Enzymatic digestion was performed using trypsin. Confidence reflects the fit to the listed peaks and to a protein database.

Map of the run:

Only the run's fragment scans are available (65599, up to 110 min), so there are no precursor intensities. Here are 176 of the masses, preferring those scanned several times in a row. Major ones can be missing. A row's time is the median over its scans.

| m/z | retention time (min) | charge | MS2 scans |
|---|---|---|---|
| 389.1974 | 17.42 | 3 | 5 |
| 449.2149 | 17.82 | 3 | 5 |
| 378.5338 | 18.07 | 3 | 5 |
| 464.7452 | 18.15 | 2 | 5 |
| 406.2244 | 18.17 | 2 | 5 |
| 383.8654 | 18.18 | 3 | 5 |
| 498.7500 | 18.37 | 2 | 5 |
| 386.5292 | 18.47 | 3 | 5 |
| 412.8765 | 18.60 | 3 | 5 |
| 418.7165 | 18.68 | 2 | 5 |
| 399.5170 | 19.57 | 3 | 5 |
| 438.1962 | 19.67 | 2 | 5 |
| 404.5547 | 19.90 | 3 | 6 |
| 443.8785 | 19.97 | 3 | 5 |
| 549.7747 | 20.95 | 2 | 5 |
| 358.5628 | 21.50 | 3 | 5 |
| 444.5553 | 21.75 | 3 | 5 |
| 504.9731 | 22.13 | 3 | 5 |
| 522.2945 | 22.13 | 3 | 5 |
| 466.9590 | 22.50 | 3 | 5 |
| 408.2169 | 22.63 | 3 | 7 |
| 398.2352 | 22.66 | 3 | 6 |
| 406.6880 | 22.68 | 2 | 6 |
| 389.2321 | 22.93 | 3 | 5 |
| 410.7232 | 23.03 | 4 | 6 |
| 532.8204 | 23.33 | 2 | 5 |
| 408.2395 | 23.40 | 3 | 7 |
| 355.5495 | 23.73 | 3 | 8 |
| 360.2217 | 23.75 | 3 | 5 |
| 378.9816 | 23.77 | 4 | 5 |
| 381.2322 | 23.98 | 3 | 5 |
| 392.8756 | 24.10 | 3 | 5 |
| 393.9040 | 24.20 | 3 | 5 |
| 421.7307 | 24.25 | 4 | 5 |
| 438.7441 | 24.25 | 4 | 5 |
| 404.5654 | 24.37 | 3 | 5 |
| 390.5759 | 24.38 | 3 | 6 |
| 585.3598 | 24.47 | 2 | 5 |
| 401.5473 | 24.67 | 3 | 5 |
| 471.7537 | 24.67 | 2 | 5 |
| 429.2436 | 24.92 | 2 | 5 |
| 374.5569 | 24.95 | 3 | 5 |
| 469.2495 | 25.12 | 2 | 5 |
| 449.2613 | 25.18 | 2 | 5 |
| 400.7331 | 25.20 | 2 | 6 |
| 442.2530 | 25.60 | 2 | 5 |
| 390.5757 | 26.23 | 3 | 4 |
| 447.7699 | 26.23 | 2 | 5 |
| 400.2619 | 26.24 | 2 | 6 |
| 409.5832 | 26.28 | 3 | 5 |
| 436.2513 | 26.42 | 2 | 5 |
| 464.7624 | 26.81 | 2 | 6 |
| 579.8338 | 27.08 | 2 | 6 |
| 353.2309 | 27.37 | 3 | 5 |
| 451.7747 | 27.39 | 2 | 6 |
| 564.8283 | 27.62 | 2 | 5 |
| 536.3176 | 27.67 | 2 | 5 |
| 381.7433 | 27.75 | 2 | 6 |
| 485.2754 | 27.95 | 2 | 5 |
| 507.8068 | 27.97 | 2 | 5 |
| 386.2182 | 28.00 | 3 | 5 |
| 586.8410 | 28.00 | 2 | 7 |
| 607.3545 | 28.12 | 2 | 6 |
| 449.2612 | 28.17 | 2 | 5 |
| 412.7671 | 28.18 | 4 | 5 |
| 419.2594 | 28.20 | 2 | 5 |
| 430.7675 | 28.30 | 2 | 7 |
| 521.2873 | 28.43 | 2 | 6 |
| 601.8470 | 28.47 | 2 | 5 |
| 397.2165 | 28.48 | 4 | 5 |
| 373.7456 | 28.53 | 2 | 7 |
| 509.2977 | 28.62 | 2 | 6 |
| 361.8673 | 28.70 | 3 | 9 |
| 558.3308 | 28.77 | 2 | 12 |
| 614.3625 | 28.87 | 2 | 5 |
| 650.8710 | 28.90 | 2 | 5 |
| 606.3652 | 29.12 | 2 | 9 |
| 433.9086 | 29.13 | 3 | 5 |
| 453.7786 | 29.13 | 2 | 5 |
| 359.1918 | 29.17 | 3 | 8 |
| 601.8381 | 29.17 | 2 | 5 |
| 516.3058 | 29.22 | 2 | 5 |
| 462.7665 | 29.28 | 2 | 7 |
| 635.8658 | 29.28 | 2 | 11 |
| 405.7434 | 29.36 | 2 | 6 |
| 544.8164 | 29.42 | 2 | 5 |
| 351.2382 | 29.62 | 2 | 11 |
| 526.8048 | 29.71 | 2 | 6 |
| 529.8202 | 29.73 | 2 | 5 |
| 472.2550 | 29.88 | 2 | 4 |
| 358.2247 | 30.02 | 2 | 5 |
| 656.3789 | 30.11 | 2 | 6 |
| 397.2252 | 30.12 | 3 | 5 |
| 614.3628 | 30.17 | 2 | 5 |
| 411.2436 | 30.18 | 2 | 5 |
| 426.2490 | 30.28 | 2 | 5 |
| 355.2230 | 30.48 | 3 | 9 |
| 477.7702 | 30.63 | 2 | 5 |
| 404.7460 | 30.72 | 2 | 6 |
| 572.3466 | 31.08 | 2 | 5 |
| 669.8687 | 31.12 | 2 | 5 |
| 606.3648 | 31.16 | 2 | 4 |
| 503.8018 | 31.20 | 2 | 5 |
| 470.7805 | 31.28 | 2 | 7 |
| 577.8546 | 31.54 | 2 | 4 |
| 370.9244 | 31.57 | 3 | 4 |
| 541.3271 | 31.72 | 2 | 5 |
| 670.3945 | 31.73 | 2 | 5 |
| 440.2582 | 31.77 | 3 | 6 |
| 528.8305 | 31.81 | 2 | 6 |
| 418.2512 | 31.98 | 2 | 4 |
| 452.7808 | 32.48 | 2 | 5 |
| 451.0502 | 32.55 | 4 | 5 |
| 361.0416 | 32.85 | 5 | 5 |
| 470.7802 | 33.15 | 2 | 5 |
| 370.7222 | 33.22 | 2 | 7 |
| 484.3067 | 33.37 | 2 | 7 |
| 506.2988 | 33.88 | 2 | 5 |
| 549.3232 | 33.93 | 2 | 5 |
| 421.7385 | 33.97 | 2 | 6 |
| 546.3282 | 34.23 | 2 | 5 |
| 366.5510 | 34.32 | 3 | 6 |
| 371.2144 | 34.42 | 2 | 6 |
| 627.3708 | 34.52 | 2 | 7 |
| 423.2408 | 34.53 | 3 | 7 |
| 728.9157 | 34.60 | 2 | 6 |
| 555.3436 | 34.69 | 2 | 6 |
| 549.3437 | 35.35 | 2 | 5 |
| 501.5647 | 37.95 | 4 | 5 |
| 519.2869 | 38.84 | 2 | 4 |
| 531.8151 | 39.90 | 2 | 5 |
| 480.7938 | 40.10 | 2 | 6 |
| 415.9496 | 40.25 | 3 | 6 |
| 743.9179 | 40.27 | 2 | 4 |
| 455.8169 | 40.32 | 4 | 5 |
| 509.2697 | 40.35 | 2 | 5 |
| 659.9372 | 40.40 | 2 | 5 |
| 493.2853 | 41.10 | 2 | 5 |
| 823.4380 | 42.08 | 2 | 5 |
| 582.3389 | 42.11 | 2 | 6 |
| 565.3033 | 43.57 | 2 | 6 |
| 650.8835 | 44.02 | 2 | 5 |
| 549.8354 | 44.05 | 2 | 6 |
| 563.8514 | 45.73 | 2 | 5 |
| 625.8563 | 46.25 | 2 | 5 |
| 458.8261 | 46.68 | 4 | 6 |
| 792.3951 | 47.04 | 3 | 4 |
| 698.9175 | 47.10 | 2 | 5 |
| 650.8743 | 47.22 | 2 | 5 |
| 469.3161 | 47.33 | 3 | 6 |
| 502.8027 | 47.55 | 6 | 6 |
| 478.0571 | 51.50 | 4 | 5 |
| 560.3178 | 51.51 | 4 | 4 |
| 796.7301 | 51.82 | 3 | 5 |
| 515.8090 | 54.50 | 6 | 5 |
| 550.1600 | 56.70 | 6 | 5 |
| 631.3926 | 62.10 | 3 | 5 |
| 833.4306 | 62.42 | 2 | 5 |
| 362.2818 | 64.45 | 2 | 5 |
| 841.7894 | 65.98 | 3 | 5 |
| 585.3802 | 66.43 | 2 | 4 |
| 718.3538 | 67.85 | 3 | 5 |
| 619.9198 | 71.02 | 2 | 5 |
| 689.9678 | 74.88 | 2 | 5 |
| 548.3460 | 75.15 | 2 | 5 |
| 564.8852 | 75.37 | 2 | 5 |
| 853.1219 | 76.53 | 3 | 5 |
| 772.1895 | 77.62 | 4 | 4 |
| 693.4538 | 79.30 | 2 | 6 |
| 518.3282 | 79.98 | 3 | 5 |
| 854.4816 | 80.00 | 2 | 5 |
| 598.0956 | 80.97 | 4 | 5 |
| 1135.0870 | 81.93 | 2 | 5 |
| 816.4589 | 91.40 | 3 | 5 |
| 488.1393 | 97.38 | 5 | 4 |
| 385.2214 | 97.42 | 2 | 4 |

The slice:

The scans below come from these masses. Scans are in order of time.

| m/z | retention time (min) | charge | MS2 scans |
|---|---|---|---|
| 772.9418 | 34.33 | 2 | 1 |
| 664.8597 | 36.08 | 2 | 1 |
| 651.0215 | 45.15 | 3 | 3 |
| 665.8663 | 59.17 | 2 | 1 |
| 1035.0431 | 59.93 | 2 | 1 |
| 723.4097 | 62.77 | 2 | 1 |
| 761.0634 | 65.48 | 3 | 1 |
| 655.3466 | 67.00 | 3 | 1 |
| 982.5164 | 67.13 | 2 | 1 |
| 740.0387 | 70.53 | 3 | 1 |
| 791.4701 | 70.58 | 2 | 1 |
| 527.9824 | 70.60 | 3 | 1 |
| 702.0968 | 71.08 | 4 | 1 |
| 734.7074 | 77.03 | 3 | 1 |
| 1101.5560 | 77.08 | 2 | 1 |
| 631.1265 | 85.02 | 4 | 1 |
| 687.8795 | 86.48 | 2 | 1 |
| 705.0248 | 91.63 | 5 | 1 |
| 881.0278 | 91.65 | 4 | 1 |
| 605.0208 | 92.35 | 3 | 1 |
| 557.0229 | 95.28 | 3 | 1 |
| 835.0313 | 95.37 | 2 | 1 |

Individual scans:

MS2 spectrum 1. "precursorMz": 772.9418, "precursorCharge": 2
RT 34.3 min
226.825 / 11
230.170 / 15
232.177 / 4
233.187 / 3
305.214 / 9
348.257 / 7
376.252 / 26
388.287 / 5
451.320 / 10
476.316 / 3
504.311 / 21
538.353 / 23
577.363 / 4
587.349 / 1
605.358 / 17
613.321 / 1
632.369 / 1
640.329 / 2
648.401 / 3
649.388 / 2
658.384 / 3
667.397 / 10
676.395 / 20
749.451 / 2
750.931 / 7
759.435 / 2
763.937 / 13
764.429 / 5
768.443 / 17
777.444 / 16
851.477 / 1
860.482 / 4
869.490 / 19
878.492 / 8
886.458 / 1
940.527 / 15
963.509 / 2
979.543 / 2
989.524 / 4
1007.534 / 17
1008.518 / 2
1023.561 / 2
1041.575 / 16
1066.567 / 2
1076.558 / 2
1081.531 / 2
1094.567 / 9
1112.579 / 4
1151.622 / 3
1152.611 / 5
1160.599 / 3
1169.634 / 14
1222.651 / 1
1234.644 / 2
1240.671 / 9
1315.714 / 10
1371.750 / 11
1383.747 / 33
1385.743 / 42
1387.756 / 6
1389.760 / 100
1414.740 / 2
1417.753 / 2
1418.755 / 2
Peaks accounted for: 376.252 = b1, 538.353 = y2, 504.311 = b2, 676.395 = b4, 869.490 = y5, 605.358 = b3, 1007.534 = b7, 768.443 = y4, 777.444 = b5, 1041.575 = y7, 940.527 = y6, 1169.634 = y8, 763.937 = parent-H2O++, 451.320 = y1, 667.397 = y3, 305.214 = whole tag, 1094.567 = b8, 878.492 = b6, 348.257 = a1, 1152.611 = y8-NH3, 764.429 = parent-NH3++, 989.524 = b7-H2O, 860.482 = b6-H2O, 577.363 = a3, 476.316 = a2, 648.401 = a4, 658.384 = b4-H2O, 1151.622 = y8-H2O, 1023.561 = y7-H2O, 649.388 = y3-H2O, 759.435 = b5-H2O, 1076.558 = b8-H2O, 979.543 = a7, 749.451 = a5, 1066.567 = a8, 587.349 = b3-H2O, 851.477 = y5-H2O
Sequence: (tmtpro)-AQTATTESK(tmtpro) (firm)

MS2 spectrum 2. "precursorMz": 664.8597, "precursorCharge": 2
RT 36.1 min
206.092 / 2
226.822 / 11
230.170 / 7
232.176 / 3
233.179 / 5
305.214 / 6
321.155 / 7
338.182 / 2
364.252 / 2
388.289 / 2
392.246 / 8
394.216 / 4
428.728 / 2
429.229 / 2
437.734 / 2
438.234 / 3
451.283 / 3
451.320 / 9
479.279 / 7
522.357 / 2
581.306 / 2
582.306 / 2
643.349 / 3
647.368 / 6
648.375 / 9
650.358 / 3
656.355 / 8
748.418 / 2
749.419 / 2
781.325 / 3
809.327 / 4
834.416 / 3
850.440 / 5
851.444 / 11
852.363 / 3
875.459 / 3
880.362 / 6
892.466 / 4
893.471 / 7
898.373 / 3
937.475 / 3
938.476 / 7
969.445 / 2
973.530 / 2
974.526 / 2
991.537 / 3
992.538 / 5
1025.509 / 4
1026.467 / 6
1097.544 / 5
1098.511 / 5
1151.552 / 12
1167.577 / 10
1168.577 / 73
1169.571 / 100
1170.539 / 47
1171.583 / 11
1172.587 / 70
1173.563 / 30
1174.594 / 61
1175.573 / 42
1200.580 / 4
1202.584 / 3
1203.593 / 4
Peaks accounted for: 392.246 = b1, 479.279 = b2, 321.155 = y2-NH3, 305.214 = whole tag, 647.368 = b4, 850.440 = y8, 892.466 = b7, 451.283 = a2, 937.475 = y9, 991.537 = b8, 974.526 = b8-H2O isotope, 338.182 = y2, 581.306 = y5, 973.530 = b8-H2O, 364.252 = a1, 748.418 = b5
Sequence: (tmtpro)-SSPATGSVYR (good)

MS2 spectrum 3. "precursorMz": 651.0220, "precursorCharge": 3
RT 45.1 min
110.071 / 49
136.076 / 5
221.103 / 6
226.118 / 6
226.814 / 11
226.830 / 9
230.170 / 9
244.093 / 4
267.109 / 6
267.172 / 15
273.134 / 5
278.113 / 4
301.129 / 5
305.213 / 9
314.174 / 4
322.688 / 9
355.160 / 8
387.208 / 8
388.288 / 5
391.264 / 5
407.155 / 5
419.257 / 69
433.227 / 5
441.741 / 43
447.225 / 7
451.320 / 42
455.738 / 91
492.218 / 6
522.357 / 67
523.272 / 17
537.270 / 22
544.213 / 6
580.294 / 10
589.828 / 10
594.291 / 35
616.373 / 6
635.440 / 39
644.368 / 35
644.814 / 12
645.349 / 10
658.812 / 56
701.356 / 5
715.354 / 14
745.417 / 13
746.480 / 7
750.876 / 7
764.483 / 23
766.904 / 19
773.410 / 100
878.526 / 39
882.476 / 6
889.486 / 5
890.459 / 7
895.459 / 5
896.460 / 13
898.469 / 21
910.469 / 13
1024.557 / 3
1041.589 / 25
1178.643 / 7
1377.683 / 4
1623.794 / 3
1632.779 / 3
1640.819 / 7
Peaks accounted for: 773.410 = b4, 455.738 = b5++, 419.257 = b1, 522.357 = y2, 658.812 = b8++, 110.071 = immonium H, 451.320 = y1, 878.526 = y5, 635.440 = y3, 594.291 = b7++, 644.368 = b3, 1041.589 = y6, 764.483 = y4, 537.270 = b6++, 766.904 = y10++, 715.354 = b9++, 745.417 = a4, 910.469 = b5, 645.349 = parent-NH3+++, 589.828 = y7++, 305.213 = whole tag, 355.160 = int(PQE), 447.225 = b5-NH3++, 746.480 = y4-H2O, 1178.643 = y7, 750.876 = b10++, 616.373 = a3, 882.476 = a5, 544.213 = int(EHYN), 226.118 = int(PQ), 492.218 = int(PQEH), 267.109 = int(EH), 407.155 = int(YNE), 301.129 = int(HY), 391.264 = a1, 136.076 = immonium Y, 273.134 = int(HY-CO), 244.093 = int(NE), 278.113 = int(YN), 1024.557 = y6-NH3
Sequence: (tmtpro)-NPQEHYNELAK(tmtpro) (firm)

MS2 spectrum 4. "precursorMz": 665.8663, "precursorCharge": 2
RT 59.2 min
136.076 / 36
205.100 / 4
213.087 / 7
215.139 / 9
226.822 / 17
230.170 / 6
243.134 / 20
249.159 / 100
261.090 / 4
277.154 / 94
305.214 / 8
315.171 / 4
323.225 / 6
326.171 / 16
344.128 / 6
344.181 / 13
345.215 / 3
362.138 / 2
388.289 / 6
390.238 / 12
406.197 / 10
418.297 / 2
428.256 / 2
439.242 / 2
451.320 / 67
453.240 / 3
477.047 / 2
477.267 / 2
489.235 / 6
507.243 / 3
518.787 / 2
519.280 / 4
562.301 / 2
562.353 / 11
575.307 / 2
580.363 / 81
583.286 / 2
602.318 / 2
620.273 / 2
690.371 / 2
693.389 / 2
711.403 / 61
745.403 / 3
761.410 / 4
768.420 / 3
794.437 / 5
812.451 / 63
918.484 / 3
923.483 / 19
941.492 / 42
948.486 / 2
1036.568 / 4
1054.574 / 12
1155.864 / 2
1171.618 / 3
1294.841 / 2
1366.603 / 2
Peaks accounted for: 249.159 = a2, 277.154 = b2, 580.363 = y2, 451.320 = y1, 812.451 = y4, 711.403 = y3, 941.492 = y5, 136.076 = immonium Y, 243.134 = int(IE), 923.483 = y5-H2O, 326.171 = int(IET-H2O), 344.181 = int(IET), 390.238 = b3, 1054.574 = y6, 562.353 = y2-H2O, 406.197 = int(YIE), 215.139 = int(IE-CO), 305.214 = whole tag, 344.128 = int(ETM-H2O), 794.437 = y4-H2O, 519.280 = b4, 261.090 = int(ME), 1036.568 = y6-H2O, 507.243 = int(YIET), 518.787 = y6-H2O++, 362.138 = int(ETM), 602.318 = b5-H2O, 693.389 = y3-H2O
Sequence: LYIETMEK(tmtpro) (firm)

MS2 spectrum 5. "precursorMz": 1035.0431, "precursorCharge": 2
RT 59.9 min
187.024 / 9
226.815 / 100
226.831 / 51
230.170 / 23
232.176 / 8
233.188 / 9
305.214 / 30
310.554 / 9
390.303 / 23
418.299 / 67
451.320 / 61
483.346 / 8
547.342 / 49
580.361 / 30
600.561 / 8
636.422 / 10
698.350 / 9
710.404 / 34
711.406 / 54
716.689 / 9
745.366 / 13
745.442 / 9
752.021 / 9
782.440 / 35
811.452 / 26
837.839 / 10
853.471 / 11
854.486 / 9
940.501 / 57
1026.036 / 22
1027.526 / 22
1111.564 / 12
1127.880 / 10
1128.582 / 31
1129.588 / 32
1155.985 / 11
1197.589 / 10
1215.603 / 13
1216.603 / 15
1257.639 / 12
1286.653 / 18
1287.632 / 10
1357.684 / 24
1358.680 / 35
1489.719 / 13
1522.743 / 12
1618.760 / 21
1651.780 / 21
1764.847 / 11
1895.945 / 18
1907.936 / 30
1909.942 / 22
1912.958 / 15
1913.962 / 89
Peaks accounted for: 418.299 = b1, 451.320 = y1, 940.501 = b5, 711.406 = y3, 547.342 = b2, 782.440 = y4, 1358.680 = y10, 710.404 = b3, 1129.588 = b7 isotope, 1128.582 = b7, 580.361 = y2, 305.214 = whole tag, 811.452 = b4, 1357.684 = b10, 390.303 = a1, 1026.036 = parent-NH3++, 1027.526 = b6, 1286.653 = b9, 1216.603 = b8 isotope, 1215.603 = b8, 1111.564 = y8-NH3, 1257.639 = y9, 853.471 = y5, 1197.589 = b8-H2O
Sequence: (tmtpro)-IEYTESTSAAMEK(tmtpro) as its M+1 isotope (firm)

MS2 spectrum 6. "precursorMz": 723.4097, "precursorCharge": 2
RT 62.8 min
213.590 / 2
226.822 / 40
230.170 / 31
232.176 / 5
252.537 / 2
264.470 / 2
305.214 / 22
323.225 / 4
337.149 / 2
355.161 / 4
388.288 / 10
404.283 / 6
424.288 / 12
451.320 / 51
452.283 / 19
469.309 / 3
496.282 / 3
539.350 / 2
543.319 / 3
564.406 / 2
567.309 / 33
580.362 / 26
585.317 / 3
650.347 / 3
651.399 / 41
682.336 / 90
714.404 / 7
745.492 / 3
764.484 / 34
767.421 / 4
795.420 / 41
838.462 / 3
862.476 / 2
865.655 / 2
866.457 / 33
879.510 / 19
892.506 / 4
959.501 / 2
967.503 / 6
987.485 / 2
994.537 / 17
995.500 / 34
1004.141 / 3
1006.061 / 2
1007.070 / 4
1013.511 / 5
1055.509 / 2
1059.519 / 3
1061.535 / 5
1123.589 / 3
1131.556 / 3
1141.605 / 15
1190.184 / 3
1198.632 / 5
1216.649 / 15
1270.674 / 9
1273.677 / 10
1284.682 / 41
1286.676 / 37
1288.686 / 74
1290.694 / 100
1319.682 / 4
Peaks accounted for: 682.336 = b3, 451.320 = y1, 651.399 = y3, 795.420 = b4, 995.500 = b6, 764.484 = y4, 866.457 = b5, 567.309 = b2, 580.362 = y2, 305.214 = whole tag, 452.283 = b1, 879.510 = y5, 994.537 = y6, 424.288 = a1, 714.404 = parent-H2O++, 967.503 = a6, 767.421 = a4, 838.462 = a5, 862.476 = y5-NH3
Sequence: (tmtpro)-FDDIAEK(tmtpro) (firm)

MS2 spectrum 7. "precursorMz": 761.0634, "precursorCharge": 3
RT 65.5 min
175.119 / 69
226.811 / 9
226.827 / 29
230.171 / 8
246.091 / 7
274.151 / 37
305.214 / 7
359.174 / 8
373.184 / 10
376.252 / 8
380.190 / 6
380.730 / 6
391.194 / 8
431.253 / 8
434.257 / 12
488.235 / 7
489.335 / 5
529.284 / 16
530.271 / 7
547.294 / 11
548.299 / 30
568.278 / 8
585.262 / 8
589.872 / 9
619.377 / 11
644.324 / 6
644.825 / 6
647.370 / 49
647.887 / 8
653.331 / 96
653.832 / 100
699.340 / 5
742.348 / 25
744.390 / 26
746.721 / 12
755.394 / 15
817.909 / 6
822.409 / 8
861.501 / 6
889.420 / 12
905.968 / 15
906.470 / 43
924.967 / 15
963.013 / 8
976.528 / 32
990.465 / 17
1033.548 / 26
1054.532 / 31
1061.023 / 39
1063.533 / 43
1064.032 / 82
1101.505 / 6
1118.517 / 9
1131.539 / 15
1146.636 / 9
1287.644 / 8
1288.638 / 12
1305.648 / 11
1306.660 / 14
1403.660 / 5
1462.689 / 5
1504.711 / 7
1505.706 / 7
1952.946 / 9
Peaks accounted for: 653.832 = y11++ isotope, 653.331 = y11++, 175.119 = y1, 647.370 = b3, 274.151 = y4++, 976.528 = b6, 548.299 = b2, 1033.548 = b7, 742.348 = y6-NH3, 990.465 = y8-NH3, 529.284 = y4-H2O, 755.394 = parent-NH3+++, 1306.660 = y11 isotope, 889.420 = y7-NH3, 434.257 = b1, 1288.638 = y11-NH3, 1305.648 = y11, 547.294 = y4, 619.377 = a3, 373.184 = y3-H2O, 1118.517 = y9-NH3, 1146.636 = b8, 568.278 = y9++, 585.262 = int(PDRTD), 1287.644 = y11-H2O, 391.194 = y3, 530.271 = y4-NH3, 1505.706 = y13-NH3 isotope, 1504.711 = y13-NH3, 305.214 = whole tag, 817.909 = y14++, 380.190 = y6++, 861.501 = b5, 1403.660 = y12-NH3
Sequence: (tmtpro)-ENVLTDGIQTFPDRTDR (firm)

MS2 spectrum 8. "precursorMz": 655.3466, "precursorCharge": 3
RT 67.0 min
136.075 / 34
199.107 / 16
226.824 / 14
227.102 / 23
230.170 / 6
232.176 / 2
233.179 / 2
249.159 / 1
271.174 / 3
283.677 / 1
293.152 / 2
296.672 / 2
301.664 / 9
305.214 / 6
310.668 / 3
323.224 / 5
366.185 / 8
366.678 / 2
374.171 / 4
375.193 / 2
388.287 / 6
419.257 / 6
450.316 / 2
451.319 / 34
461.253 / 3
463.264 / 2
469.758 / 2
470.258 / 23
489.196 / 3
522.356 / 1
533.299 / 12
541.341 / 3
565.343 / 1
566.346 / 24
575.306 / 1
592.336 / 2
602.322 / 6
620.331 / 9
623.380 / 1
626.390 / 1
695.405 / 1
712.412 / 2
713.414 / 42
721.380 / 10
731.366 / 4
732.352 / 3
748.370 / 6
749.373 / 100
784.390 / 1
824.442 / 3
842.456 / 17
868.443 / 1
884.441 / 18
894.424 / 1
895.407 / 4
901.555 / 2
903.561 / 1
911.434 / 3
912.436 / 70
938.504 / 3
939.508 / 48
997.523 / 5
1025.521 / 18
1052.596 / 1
Peaks accounted for: 749.373 = b4, 912.436 = b5, 939.508 = y5, 713.414 = y3, 451.319 = y1, 136.075 = immonium Y, 566.346 = y2, 470.258 = y5++, 227.102 = int(PE), 1025.521 = b6, 884.441 = a5, 842.456 = y4, 199.107 = int(PE-CO), 533.299 = b2, 721.380 = a4, 620.331 = b3, 305.214 = whole tag, 419.257 = b1, 602.322 = b3-H2O, 997.523 = a6, 374.171 = int(PEF), 731.366 = b4-H2O, 895.407 = b5-NH3, 824.442 = y4-H2O, 489.196 = int(PEFD), 461.253 = y5-H2O++, 732.352 = b4-NH3, 592.336 = a3, 695.405 = y3-H2O, 1052.596 = y6, 283.677 = y2++, 894.424 = b5-H2O
Sequence: (tmtpro)-NNSEYIPEFDK(tmtpro) (firm)

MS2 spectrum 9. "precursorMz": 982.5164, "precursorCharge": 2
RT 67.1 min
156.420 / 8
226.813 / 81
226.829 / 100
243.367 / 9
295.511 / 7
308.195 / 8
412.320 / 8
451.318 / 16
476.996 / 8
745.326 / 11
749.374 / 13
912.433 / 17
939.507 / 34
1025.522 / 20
Same neutral mass as scan 8, in a different charge state and at about the same time. Recurring here: that scan's b4, b5, b6, y1 and y5.
Peaks accounted for: 939.507 = y5, 1025.522 = b6, 912.433 = b5, 451.318 = y1, 749.374 = b4
Sequence: (tmtpro)-NNSEYIPEFDK(tmtpro) (good)

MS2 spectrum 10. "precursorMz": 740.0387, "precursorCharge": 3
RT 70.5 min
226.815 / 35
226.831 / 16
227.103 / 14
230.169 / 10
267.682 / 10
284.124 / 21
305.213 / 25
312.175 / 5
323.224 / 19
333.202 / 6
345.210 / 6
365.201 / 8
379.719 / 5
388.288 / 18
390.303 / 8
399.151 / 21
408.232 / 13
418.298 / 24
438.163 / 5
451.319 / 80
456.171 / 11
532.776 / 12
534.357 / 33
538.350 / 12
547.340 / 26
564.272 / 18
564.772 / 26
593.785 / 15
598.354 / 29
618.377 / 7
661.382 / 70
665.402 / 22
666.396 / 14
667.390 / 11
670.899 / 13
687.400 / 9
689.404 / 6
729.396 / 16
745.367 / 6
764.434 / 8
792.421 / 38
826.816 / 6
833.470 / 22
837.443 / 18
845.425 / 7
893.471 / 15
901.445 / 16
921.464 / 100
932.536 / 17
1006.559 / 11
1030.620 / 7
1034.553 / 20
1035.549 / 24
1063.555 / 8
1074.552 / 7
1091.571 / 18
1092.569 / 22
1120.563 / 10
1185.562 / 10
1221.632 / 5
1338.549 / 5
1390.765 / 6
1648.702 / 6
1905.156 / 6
Peaks accounted for: 921.464 = b5, 451.319 = y1, 661.382 = b3, 792.421 = b4, 534.357 = y2-CH4SO, 598.354 = y2, 547.340 = b2, 305.213 = whole tag, 418.298 = b1, 1035.549 = b6 isotope, 1092.569 = b7 isotope, 284.124 = int(GPE), 399.151 = int(PEGD), 1034.553 = b6, 1091.571 = b7, 837.443 = y5-CH4SO, 564.272 = y7++, 901.445 = y5, 729.396 = y3, 893.471 = a5, 227.103 = int(PE), 1006.559 = a6, 1120.563 = y8-CH4SO, 365.201 = y3++, 390.303 = a1, 1074.552 = b7-NH3, 333.202 = y3-CH4SO++
Sequence: (tmtpro)-LENMEIGPEGDMM(ox)K(tmtpro) (firm)

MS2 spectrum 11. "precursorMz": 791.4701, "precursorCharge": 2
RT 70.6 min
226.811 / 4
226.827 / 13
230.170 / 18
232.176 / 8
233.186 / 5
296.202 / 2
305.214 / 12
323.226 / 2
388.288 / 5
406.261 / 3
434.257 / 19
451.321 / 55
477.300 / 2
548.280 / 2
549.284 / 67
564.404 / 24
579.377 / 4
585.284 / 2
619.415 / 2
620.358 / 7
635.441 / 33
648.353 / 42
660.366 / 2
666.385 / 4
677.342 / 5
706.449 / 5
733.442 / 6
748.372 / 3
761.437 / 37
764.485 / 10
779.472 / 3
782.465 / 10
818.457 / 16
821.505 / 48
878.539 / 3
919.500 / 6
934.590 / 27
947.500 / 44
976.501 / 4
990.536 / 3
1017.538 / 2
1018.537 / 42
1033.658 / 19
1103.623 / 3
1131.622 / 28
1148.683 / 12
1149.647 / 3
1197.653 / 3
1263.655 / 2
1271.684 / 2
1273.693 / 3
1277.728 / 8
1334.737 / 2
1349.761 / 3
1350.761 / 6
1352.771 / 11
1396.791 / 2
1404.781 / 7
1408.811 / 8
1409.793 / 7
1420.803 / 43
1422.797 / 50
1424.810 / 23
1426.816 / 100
Peaks accounted for: 549.284 = b2, 451.321 = y1, 821.505 = y5, 947.500 = b6, 648.353 = b3, 1018.537 = b7, 761.437 = b4, 635.441 = y3, 1131.622 = b8, 934.590 = y6, 564.404 = y2, 1033.658 = y7, 434.257 = b1, 818.457 = b5, 1148.683 = y8, 305.214 = whole tag, 764.485 = y4, 782.465 = parent-H2O++, 620.358 = a3, 919.500 = a6, 733.442 = a4, 406.261 = a1, 1103.623 = a8
Sequence: (tmtpro)-EDVLGEALK(tmtpro) (firm)

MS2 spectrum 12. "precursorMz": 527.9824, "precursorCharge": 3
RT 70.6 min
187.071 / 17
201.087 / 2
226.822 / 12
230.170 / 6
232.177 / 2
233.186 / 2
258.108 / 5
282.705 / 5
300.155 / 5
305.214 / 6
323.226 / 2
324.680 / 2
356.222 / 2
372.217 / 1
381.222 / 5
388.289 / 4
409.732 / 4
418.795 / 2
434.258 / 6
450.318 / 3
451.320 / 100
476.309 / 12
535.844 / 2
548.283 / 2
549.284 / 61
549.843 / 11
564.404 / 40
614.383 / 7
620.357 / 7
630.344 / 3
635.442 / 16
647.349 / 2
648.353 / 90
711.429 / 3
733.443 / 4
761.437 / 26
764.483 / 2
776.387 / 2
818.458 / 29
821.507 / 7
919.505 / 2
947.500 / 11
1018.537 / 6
Same neutral mass as scan 11, in a different charge state and at about the same time. Shared peaks include that scan's b5, b6, b7, y1, y2, y3, y4 and y5.
Peaks accounted for: 451.320 = y1, 648.353 = b3, 549.284 = b2, 564.404 = y2, 818.458 = b5, 761.437 = b4, 187.071 = int(GE), 635.442 = y3, 947.500 = b6, 620.357 = a3, 821.507 = y5, 305.214 = whole tag, 1018.537 = b7, 434.258 = b1, 300.155 = int(LGE), 258.108 = int(GEA), 282.705 = y2++, 733.443 = a4, 630.344 = b3-H2O, 919.505 = a6, 201.087 = int(EA), 764.483 = y4
Sequence: (tmtpro)-EDVLGEALK(tmtpro) (firm)

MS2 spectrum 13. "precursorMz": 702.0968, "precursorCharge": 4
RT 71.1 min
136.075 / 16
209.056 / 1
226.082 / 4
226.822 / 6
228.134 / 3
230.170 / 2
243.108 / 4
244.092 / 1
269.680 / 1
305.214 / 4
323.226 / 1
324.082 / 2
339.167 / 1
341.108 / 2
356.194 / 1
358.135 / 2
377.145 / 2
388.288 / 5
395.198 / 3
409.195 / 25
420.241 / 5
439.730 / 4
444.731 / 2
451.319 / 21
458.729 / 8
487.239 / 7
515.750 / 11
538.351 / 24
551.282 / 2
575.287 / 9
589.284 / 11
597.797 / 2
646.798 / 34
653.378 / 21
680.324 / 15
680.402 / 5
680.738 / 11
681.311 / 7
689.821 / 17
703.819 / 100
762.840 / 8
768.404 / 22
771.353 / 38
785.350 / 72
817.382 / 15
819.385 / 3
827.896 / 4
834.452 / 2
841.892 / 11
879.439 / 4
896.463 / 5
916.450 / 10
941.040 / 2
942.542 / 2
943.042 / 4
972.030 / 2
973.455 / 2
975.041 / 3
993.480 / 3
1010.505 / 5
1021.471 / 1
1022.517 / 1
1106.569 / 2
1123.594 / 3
Peaks accounted for: 785.350 = b11++, 538.351 = y2, 768.404 = y4, 653.378 = y3, 451.319 = y1, 841.892 = b12++, 1010.505 = y6, 420.241 = b1, 896.463 = y5, 439.730 = y5-H2O++, 879.439 = y5-NH3, 305.214 = whole tag, 1123.594 = y7, 993.480 = y6-NH3, 1106.569 = y7-NH3, 358.135 = int(NQD), 377.145 = int(FDN), 356.194 = int(LNQ), 269.680 = y2++
Sequence: (tmtpro)-DM(ox)EHVGGFDNFILNQDDSK(tmtpro) (fair); (tmtpro)-DMEH(ox)VGGFDNFILNQDDSK(tmtpro) (speculative)
Same sequence; the site is what is uncertain.

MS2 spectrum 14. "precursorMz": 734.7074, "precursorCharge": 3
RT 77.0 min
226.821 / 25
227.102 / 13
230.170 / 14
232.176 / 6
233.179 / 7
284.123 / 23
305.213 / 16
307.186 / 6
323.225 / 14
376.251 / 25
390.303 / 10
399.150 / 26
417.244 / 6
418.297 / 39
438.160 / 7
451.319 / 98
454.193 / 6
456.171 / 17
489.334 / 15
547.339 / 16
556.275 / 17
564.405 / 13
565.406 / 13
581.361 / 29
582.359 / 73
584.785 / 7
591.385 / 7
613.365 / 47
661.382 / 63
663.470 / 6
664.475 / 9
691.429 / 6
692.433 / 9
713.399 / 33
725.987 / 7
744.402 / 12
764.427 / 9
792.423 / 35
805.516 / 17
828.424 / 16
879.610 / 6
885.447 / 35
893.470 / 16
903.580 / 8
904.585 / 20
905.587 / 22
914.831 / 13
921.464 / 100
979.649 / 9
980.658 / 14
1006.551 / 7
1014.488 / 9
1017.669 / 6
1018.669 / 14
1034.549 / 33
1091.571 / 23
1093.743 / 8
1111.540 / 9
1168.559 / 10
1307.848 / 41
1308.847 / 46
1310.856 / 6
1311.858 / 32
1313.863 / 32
Compared with scan 10, the neutral mass is about 15.99 Da lighter. Recurring here: that scan's b1, b2, b3, b4, b5, b6, b7 and y1. Moved by the same mass, divided by the ion's charge: that scan's y2 to 582.359, y3 to 713.399, y5 to 885.447, y7++ to 556.275.
Peaks accounted for: 921.464 = b5, 451.319 = y1, 582.359 = y2, 661.382 = b3, 418.297 = b1, 885.447 = y5, 792.423 = b4, 713.399 = y3, 1034.549 = b6, 399.150 = int(PEGD), 1091.571 = b7, 284.123 = int(GPE), 556.275 = y7++, 547.339 = b2, 893.470 = a5, 305.213 = whole tag, 828.424 = y4, 227.102 = int(PE), 1168.559 = y8, 390.303 = a1, 1111.540 = y7, 764.427 = a4, 1014.488 = y6, 584.785 = y8++, 1006.551 = a6
Sequence: (tmtpro)-LENMEIGPEGDMMK(tmtpro) (firm)

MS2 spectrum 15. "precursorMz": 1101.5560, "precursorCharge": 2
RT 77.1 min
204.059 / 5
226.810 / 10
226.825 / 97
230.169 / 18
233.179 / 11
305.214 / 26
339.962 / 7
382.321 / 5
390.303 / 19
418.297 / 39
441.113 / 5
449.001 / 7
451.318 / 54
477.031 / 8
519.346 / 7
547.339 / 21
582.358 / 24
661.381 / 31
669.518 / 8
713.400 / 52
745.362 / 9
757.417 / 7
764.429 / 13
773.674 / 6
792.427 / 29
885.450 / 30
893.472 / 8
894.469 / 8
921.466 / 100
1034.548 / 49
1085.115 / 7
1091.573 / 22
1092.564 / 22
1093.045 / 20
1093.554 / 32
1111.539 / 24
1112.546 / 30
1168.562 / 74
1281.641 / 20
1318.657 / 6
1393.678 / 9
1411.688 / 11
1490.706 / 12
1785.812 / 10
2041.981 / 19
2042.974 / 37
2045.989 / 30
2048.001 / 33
The same neutral mass as scan 14, at another charge and at about the same time. Shared peaks include scan 14's b6, b7, y1, y2, y3, y5, y7 and y8.
Peaks accounted for: 921.466 = b5, 1168.562 = y8, 451.318 = y1, 713.400 = y3, 1034.548 = b6, 418.297 = b1, 1093.554 = parent-NH3++ isotope, 661.381 = b3, 885.450 = y5, 1112.546 = y7 isotope, 792.427 = b4, 305.214 = whole tag, 1111.539 = y7, 582.358 = y2, 1091.573 = b7, 547.339 = b2, 1281.641 = y9, 1093.045 = parent-NH3++, 390.303 = a1, 764.429 = a4, 894.469 = a5 isotope, 893.472 = a5, 519.346 = a2
Sequence: (tmtpro)-LENMEIGPEGDMMK(tmtpro) (firm)

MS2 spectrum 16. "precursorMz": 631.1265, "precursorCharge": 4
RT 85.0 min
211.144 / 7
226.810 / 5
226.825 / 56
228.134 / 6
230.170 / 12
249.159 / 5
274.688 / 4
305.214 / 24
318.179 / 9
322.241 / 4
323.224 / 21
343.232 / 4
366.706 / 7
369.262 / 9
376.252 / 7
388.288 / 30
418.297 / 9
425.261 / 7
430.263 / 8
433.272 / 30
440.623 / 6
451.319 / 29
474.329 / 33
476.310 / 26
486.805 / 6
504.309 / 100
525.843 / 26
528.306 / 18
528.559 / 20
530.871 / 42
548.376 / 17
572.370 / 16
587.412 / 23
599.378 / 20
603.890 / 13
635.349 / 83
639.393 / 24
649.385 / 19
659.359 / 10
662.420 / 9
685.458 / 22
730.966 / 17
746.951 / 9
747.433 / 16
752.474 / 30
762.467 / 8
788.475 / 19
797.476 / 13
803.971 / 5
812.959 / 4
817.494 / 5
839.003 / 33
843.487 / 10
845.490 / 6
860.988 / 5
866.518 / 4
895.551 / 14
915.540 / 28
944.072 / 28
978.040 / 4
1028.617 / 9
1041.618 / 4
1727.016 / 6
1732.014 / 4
Peaks accounted for: 504.309 = b2, 635.349 = b3, 839.003 = y11++, 752.474 = y6, 433.272 = b1, 944.072 = y13++, 915.540 = y7, 476.310 = a2, 639.393 = y5, 305.214 = whole tag, 649.385 = int(TDK(tmtpro)), 788.475 = y10++, 730.966 = y9++, 747.433 = b8++, 895.551 = y12++, 1028.617 = y8, 762.467 = int(ITDK(tmtpro)), 425.261 = y3, 211.144 = int(PI), 845.490 = b5, 817.494 = a5, 803.971 = b9++
Sequence: (tmtpro)-QAMPITDK(tmtpro)IYLTLIHR (firm)

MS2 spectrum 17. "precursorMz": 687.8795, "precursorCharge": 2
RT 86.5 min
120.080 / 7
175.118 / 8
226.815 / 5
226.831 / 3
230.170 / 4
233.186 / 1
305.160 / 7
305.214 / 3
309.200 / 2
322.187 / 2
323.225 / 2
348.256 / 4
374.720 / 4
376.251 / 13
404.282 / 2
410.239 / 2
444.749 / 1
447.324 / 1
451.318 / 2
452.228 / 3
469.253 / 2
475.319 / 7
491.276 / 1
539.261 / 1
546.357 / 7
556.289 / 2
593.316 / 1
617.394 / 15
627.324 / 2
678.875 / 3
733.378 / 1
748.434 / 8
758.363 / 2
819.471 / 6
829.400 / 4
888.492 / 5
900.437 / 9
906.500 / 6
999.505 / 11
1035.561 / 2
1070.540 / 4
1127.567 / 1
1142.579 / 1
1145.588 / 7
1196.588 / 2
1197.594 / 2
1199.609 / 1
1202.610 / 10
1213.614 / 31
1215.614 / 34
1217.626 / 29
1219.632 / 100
Peaks accounted for: 617.394 = b4, 376.251 = b1, 999.505 = y9, 900.437 = y8, 748.434 = b5, 175.118 = y1, 546.357 = b3, 120.080 = immonium F, 305.160 = y2-NH3, 475.319 = b2, 819.471 = b6, 906.500 = b7, 888.492 = b7-H2O, 829.400 = y7, 348.256 = a1, 452.228 = y3-NH3, 305.214 = whole tag, 678.875 = parent-H2O++, 758.363 = y6, 1035.561 = b8-H2O, 322.187 = y2, 556.289 = y4, 627.324 = y5, 469.253 = y3, 447.324 = a2, 539.261 = y4-NH3
Sequence: (tmtpro)-AVAAMASFFR (firm)

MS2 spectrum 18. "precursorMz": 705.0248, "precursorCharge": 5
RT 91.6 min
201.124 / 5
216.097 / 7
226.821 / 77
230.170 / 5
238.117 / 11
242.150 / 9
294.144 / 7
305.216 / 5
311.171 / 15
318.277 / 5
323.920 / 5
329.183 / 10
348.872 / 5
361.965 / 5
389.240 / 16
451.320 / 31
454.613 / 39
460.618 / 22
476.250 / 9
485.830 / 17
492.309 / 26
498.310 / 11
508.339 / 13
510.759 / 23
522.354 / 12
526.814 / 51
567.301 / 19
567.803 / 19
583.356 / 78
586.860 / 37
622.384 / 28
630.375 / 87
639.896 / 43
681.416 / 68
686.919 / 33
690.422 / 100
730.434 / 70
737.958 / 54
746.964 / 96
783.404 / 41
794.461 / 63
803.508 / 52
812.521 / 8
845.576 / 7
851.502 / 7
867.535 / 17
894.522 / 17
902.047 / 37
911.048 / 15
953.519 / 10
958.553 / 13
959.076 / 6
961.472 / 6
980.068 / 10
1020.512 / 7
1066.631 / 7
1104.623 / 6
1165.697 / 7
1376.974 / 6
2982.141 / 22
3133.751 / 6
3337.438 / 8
Peaks accounted for: 690.422 = b7++, 746.964 = b8++, 630.375 = y6++, 583.356 = b5++, 730.434 = y8++, 681.416 = b7-H2O++, 794.461 = y9++, 737.958 = b8-H2O++, 803.508 = b9++, 526.814 = b4++, 639.896 = b6++, 586.860 = y5++, 902.047 = b11-H2O++, 686.919 = y7++, 451.320 = y1, 867.535 = b10++, 485.830 = y3++, 894.522 = y11++, 311.171 = int(IQS-H2O), 911.048 = b11++, 958.553 = y12++, 329.183 = int(IQS), 242.150 = int(IQ), 1066.631 = b14-NH3++, 1165.697 = b5, 216.097 = int(QS), 959.076 = b12-NH3++, 305.216 = whole tag, 201.124 = int(SI)
Sequence: (tmtpro)-GEK(tmtpro)EIITLIQSIQSISSDSK(tmtpro)K(tmtpro) (firm)

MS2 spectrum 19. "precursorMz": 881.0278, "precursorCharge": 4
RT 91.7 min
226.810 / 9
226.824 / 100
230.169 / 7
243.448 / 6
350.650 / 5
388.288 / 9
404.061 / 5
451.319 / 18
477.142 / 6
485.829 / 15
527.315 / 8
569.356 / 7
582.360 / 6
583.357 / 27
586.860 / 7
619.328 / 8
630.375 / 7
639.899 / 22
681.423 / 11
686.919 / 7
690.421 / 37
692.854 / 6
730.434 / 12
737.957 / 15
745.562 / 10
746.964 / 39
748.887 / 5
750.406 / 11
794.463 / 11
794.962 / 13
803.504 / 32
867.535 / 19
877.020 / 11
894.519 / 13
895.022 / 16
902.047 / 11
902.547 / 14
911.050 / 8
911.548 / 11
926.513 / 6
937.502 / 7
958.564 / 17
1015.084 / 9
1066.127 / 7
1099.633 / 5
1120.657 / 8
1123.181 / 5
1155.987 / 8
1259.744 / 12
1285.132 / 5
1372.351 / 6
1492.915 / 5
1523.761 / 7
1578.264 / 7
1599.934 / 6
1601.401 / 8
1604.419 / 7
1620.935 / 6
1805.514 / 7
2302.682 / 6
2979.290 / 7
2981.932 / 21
The same neutral mass as scan 18, in a different charge state and at about the same time. Shared peaks include that scan's y1, y3++, y5++, y6++, y7++, y8++, y9++ and y11++.
Peaks accounted for: 746.964 = b8++, 690.421 = b7++, 803.504 = b9++, 583.357 = b5++, 639.899 = b6++, 867.535 = b10++, 451.319 = y1, 895.022 = y11++ isotope, 737.957 = b8-H2O++, 485.829 = y3++, 902.547 = b11-H2O++ isotope, 794.962 = y9++ isotope, 894.519 = y11++, 730.434 = y8++, 1259.744 = y6, 681.423 = b7-H2O++, 902.047 = b11-H2O++, 794.463 = y9++, 911.548 = b11++ isotope, 1015.084 = y13++, 911.050 = b11++, 630.375 = y6++, 586.860 = y5++, 686.919 = y7++, 1066.127 = b14-H2O++, 1492.915 = b8
Sequence: (tmtpro)-GEK(tmtpro)EIITLIQSIQSISSDSK(tmtpro)K(tmtpro) (firm)

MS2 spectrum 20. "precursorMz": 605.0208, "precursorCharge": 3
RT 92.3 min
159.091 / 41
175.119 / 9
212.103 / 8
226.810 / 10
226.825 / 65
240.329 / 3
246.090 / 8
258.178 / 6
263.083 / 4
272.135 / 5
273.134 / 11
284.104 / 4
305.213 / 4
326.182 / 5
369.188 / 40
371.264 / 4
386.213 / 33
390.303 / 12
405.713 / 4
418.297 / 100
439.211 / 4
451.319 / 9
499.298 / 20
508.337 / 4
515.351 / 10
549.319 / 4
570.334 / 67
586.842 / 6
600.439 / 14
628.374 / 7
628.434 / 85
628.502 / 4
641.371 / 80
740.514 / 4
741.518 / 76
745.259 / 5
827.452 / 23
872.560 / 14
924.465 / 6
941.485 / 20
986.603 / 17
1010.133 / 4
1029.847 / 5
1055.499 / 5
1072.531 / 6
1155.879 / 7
Peaks accounted for: 418.297 = b1, 628.434 = b3, 641.371 = y6, 741.518 = b4, 570.334 = y5, 159.091 = immonium W, 369.188 = y3-NH3, 386.213 = y3, 827.452 = y7, 499.298 = y4, 941.485 = y8, 986.603 = b6, 600.439 = a3, 872.560 = b5, 390.303 = a1, 515.351 = b2, 175.119 = y1, 212.103 = int(PN), 246.090 = int(MN), 924.465 = y8-NH3, 1072.531 = y9, 1055.499 = y9-NH3, 272.135 = y2-NH3, 305.213 = whole tag, 405.713 = y7-NH3++
Sequence: (tmtpro)-LPILMNWAALPNR (fair); (tmtpro)-IPILMNWAALPNR (speculative)
Leucine and isoleucine cannot be told apart here.

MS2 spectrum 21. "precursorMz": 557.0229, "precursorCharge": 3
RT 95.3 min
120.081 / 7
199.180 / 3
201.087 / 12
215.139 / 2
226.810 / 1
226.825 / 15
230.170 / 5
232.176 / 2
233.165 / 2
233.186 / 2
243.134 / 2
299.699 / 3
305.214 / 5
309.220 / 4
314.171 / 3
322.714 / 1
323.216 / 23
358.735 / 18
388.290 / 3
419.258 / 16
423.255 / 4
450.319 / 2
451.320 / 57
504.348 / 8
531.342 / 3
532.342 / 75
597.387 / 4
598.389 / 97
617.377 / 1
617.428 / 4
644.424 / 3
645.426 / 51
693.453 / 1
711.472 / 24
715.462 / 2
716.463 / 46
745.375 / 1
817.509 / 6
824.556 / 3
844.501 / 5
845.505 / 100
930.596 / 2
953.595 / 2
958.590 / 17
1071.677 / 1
Peaks accounted for: 845.505 = b5, 598.389 = y2, 532.342 = b2, 451.320 = y1, 645.426 = b3, 716.463 = b4, 711.472 = y3, 958.590 = b6, 419.258 = b1, 201.087 = int(AE), 504.348 = a2, 120.081 = immonium F, 817.509 = a5, 305.214 = whole tag, 617.428 = a3, 314.171 = int(IAE), 299.699 = y2++, 824.556 = y4, 930.596 = a6, 953.595 = y5, 243.134 = int(EL), 215.139 = int(EL-CO), 1071.677 = b7
Sequence: (tmtpro)-NLIAELLFK(tmtpro) (firm)

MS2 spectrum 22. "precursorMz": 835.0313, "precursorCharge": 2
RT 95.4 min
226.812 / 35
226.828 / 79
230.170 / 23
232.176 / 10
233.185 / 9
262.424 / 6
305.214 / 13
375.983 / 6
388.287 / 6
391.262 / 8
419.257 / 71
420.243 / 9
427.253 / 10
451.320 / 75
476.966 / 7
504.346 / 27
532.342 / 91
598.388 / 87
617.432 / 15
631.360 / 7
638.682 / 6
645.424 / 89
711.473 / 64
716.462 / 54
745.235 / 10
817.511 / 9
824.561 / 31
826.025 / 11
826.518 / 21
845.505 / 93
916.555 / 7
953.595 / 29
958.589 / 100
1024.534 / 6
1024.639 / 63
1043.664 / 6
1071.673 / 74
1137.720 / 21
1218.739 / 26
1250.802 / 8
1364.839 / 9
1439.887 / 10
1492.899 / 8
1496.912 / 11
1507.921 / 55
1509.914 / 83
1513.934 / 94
Same neutral mass as scan 21, in a different charge state and at about the same time. Recurring here: scan 21's b5, b6, b7, y1, y2, y3, y4 and y5.
Peaks accounted for: 958.589 = b6, 845.505 = b5, 532.342 = b2, 645.424 = b3, 598.388 = y2, 451.320 = y1, 1071.673 = b7, 419.257 = b1, 711.473 = y3, 1024.639 = y6, 716.462 = b4, 824.561 = y4, 953.595 = y5, 504.346 = a2, 1218.739 = b8, 826.518 = parent-NH3++, 1137.720 = y7, 617.432 = a3, 305.214 = whole tag, 826.025 = parent-H2O++, 427.253 = int(LIAE), 817.511 = a5, 391.262 = a1, 1250.802 = y8
Sequence: (tmtpro)-NLIAELLFK(tmtpro) (firm)

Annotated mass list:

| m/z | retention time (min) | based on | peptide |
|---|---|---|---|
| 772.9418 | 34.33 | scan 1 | (tmtpro)-AQTATTESK(tmtpro) |
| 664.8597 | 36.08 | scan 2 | (tmtpro)-SSPATGSVYR |
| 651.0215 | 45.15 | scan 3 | (tmtpro)-NPQEHYNELAK(tmtpro) |
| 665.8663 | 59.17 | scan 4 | LYIETMEK(tmtpro) |
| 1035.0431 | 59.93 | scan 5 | (tmtpro)-IEYTESTSAAMEK(tmtpro) as its M+1 isotope |
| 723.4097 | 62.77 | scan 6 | (tmtpro)-FDDIAEK(tmtpro) |
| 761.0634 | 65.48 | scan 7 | (tmtpro)-ENVLTDGIQTFPDRTDR |
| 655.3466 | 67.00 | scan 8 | (tmtpro)-NNSEYIPEFDK(tmtpro) |
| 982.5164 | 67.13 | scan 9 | (tmtpro)-NNSEYIPEFDK(tmtpro) |
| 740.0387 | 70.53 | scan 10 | (tmtpro)-LENMEIGPEGDMM(ox)K(tmtpro) |
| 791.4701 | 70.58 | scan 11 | (tmtpro)-EDVLGEALK(tmtpro) |
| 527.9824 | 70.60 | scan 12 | (tmtpro)-EDVLGEALK(tmtpro) |
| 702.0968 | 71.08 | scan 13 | (tmtpro)-DM(ox)EHVGGFDNFILNQDDSK(tmtpro) (site uncertain) |
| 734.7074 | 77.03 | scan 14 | (tmtpro)-LENMEIGPEGDMMK(tmtpro) |
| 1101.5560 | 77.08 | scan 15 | (tmtpro)-LENMEIGPEGDMMK(tmtpro) |
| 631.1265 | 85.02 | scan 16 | (tmtpro)-QAMPITDK(tmtpro)IYLTLIHR |
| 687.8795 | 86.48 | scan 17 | (tmtpro)-AVAAMASFFR |
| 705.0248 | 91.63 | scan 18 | (tmtpro)-GEK(tmtpro)EIITLIQSIQSISSDSK(tmtpro)K(tmtpro) |
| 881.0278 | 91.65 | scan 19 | (tmtpro)-GEK(tmtpro)EIITLIQSIQSISSDSK(tmtpro)K(tmtpro) |
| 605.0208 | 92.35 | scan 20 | (tmtpro)-LPILMNWAALPNR (I or L uncertain) |
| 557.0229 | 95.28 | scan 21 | (tmtpro)-NLIAELLFK(tmtpro) |
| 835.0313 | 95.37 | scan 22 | (tmtpro)-NLIAELLFK(tmtpro) |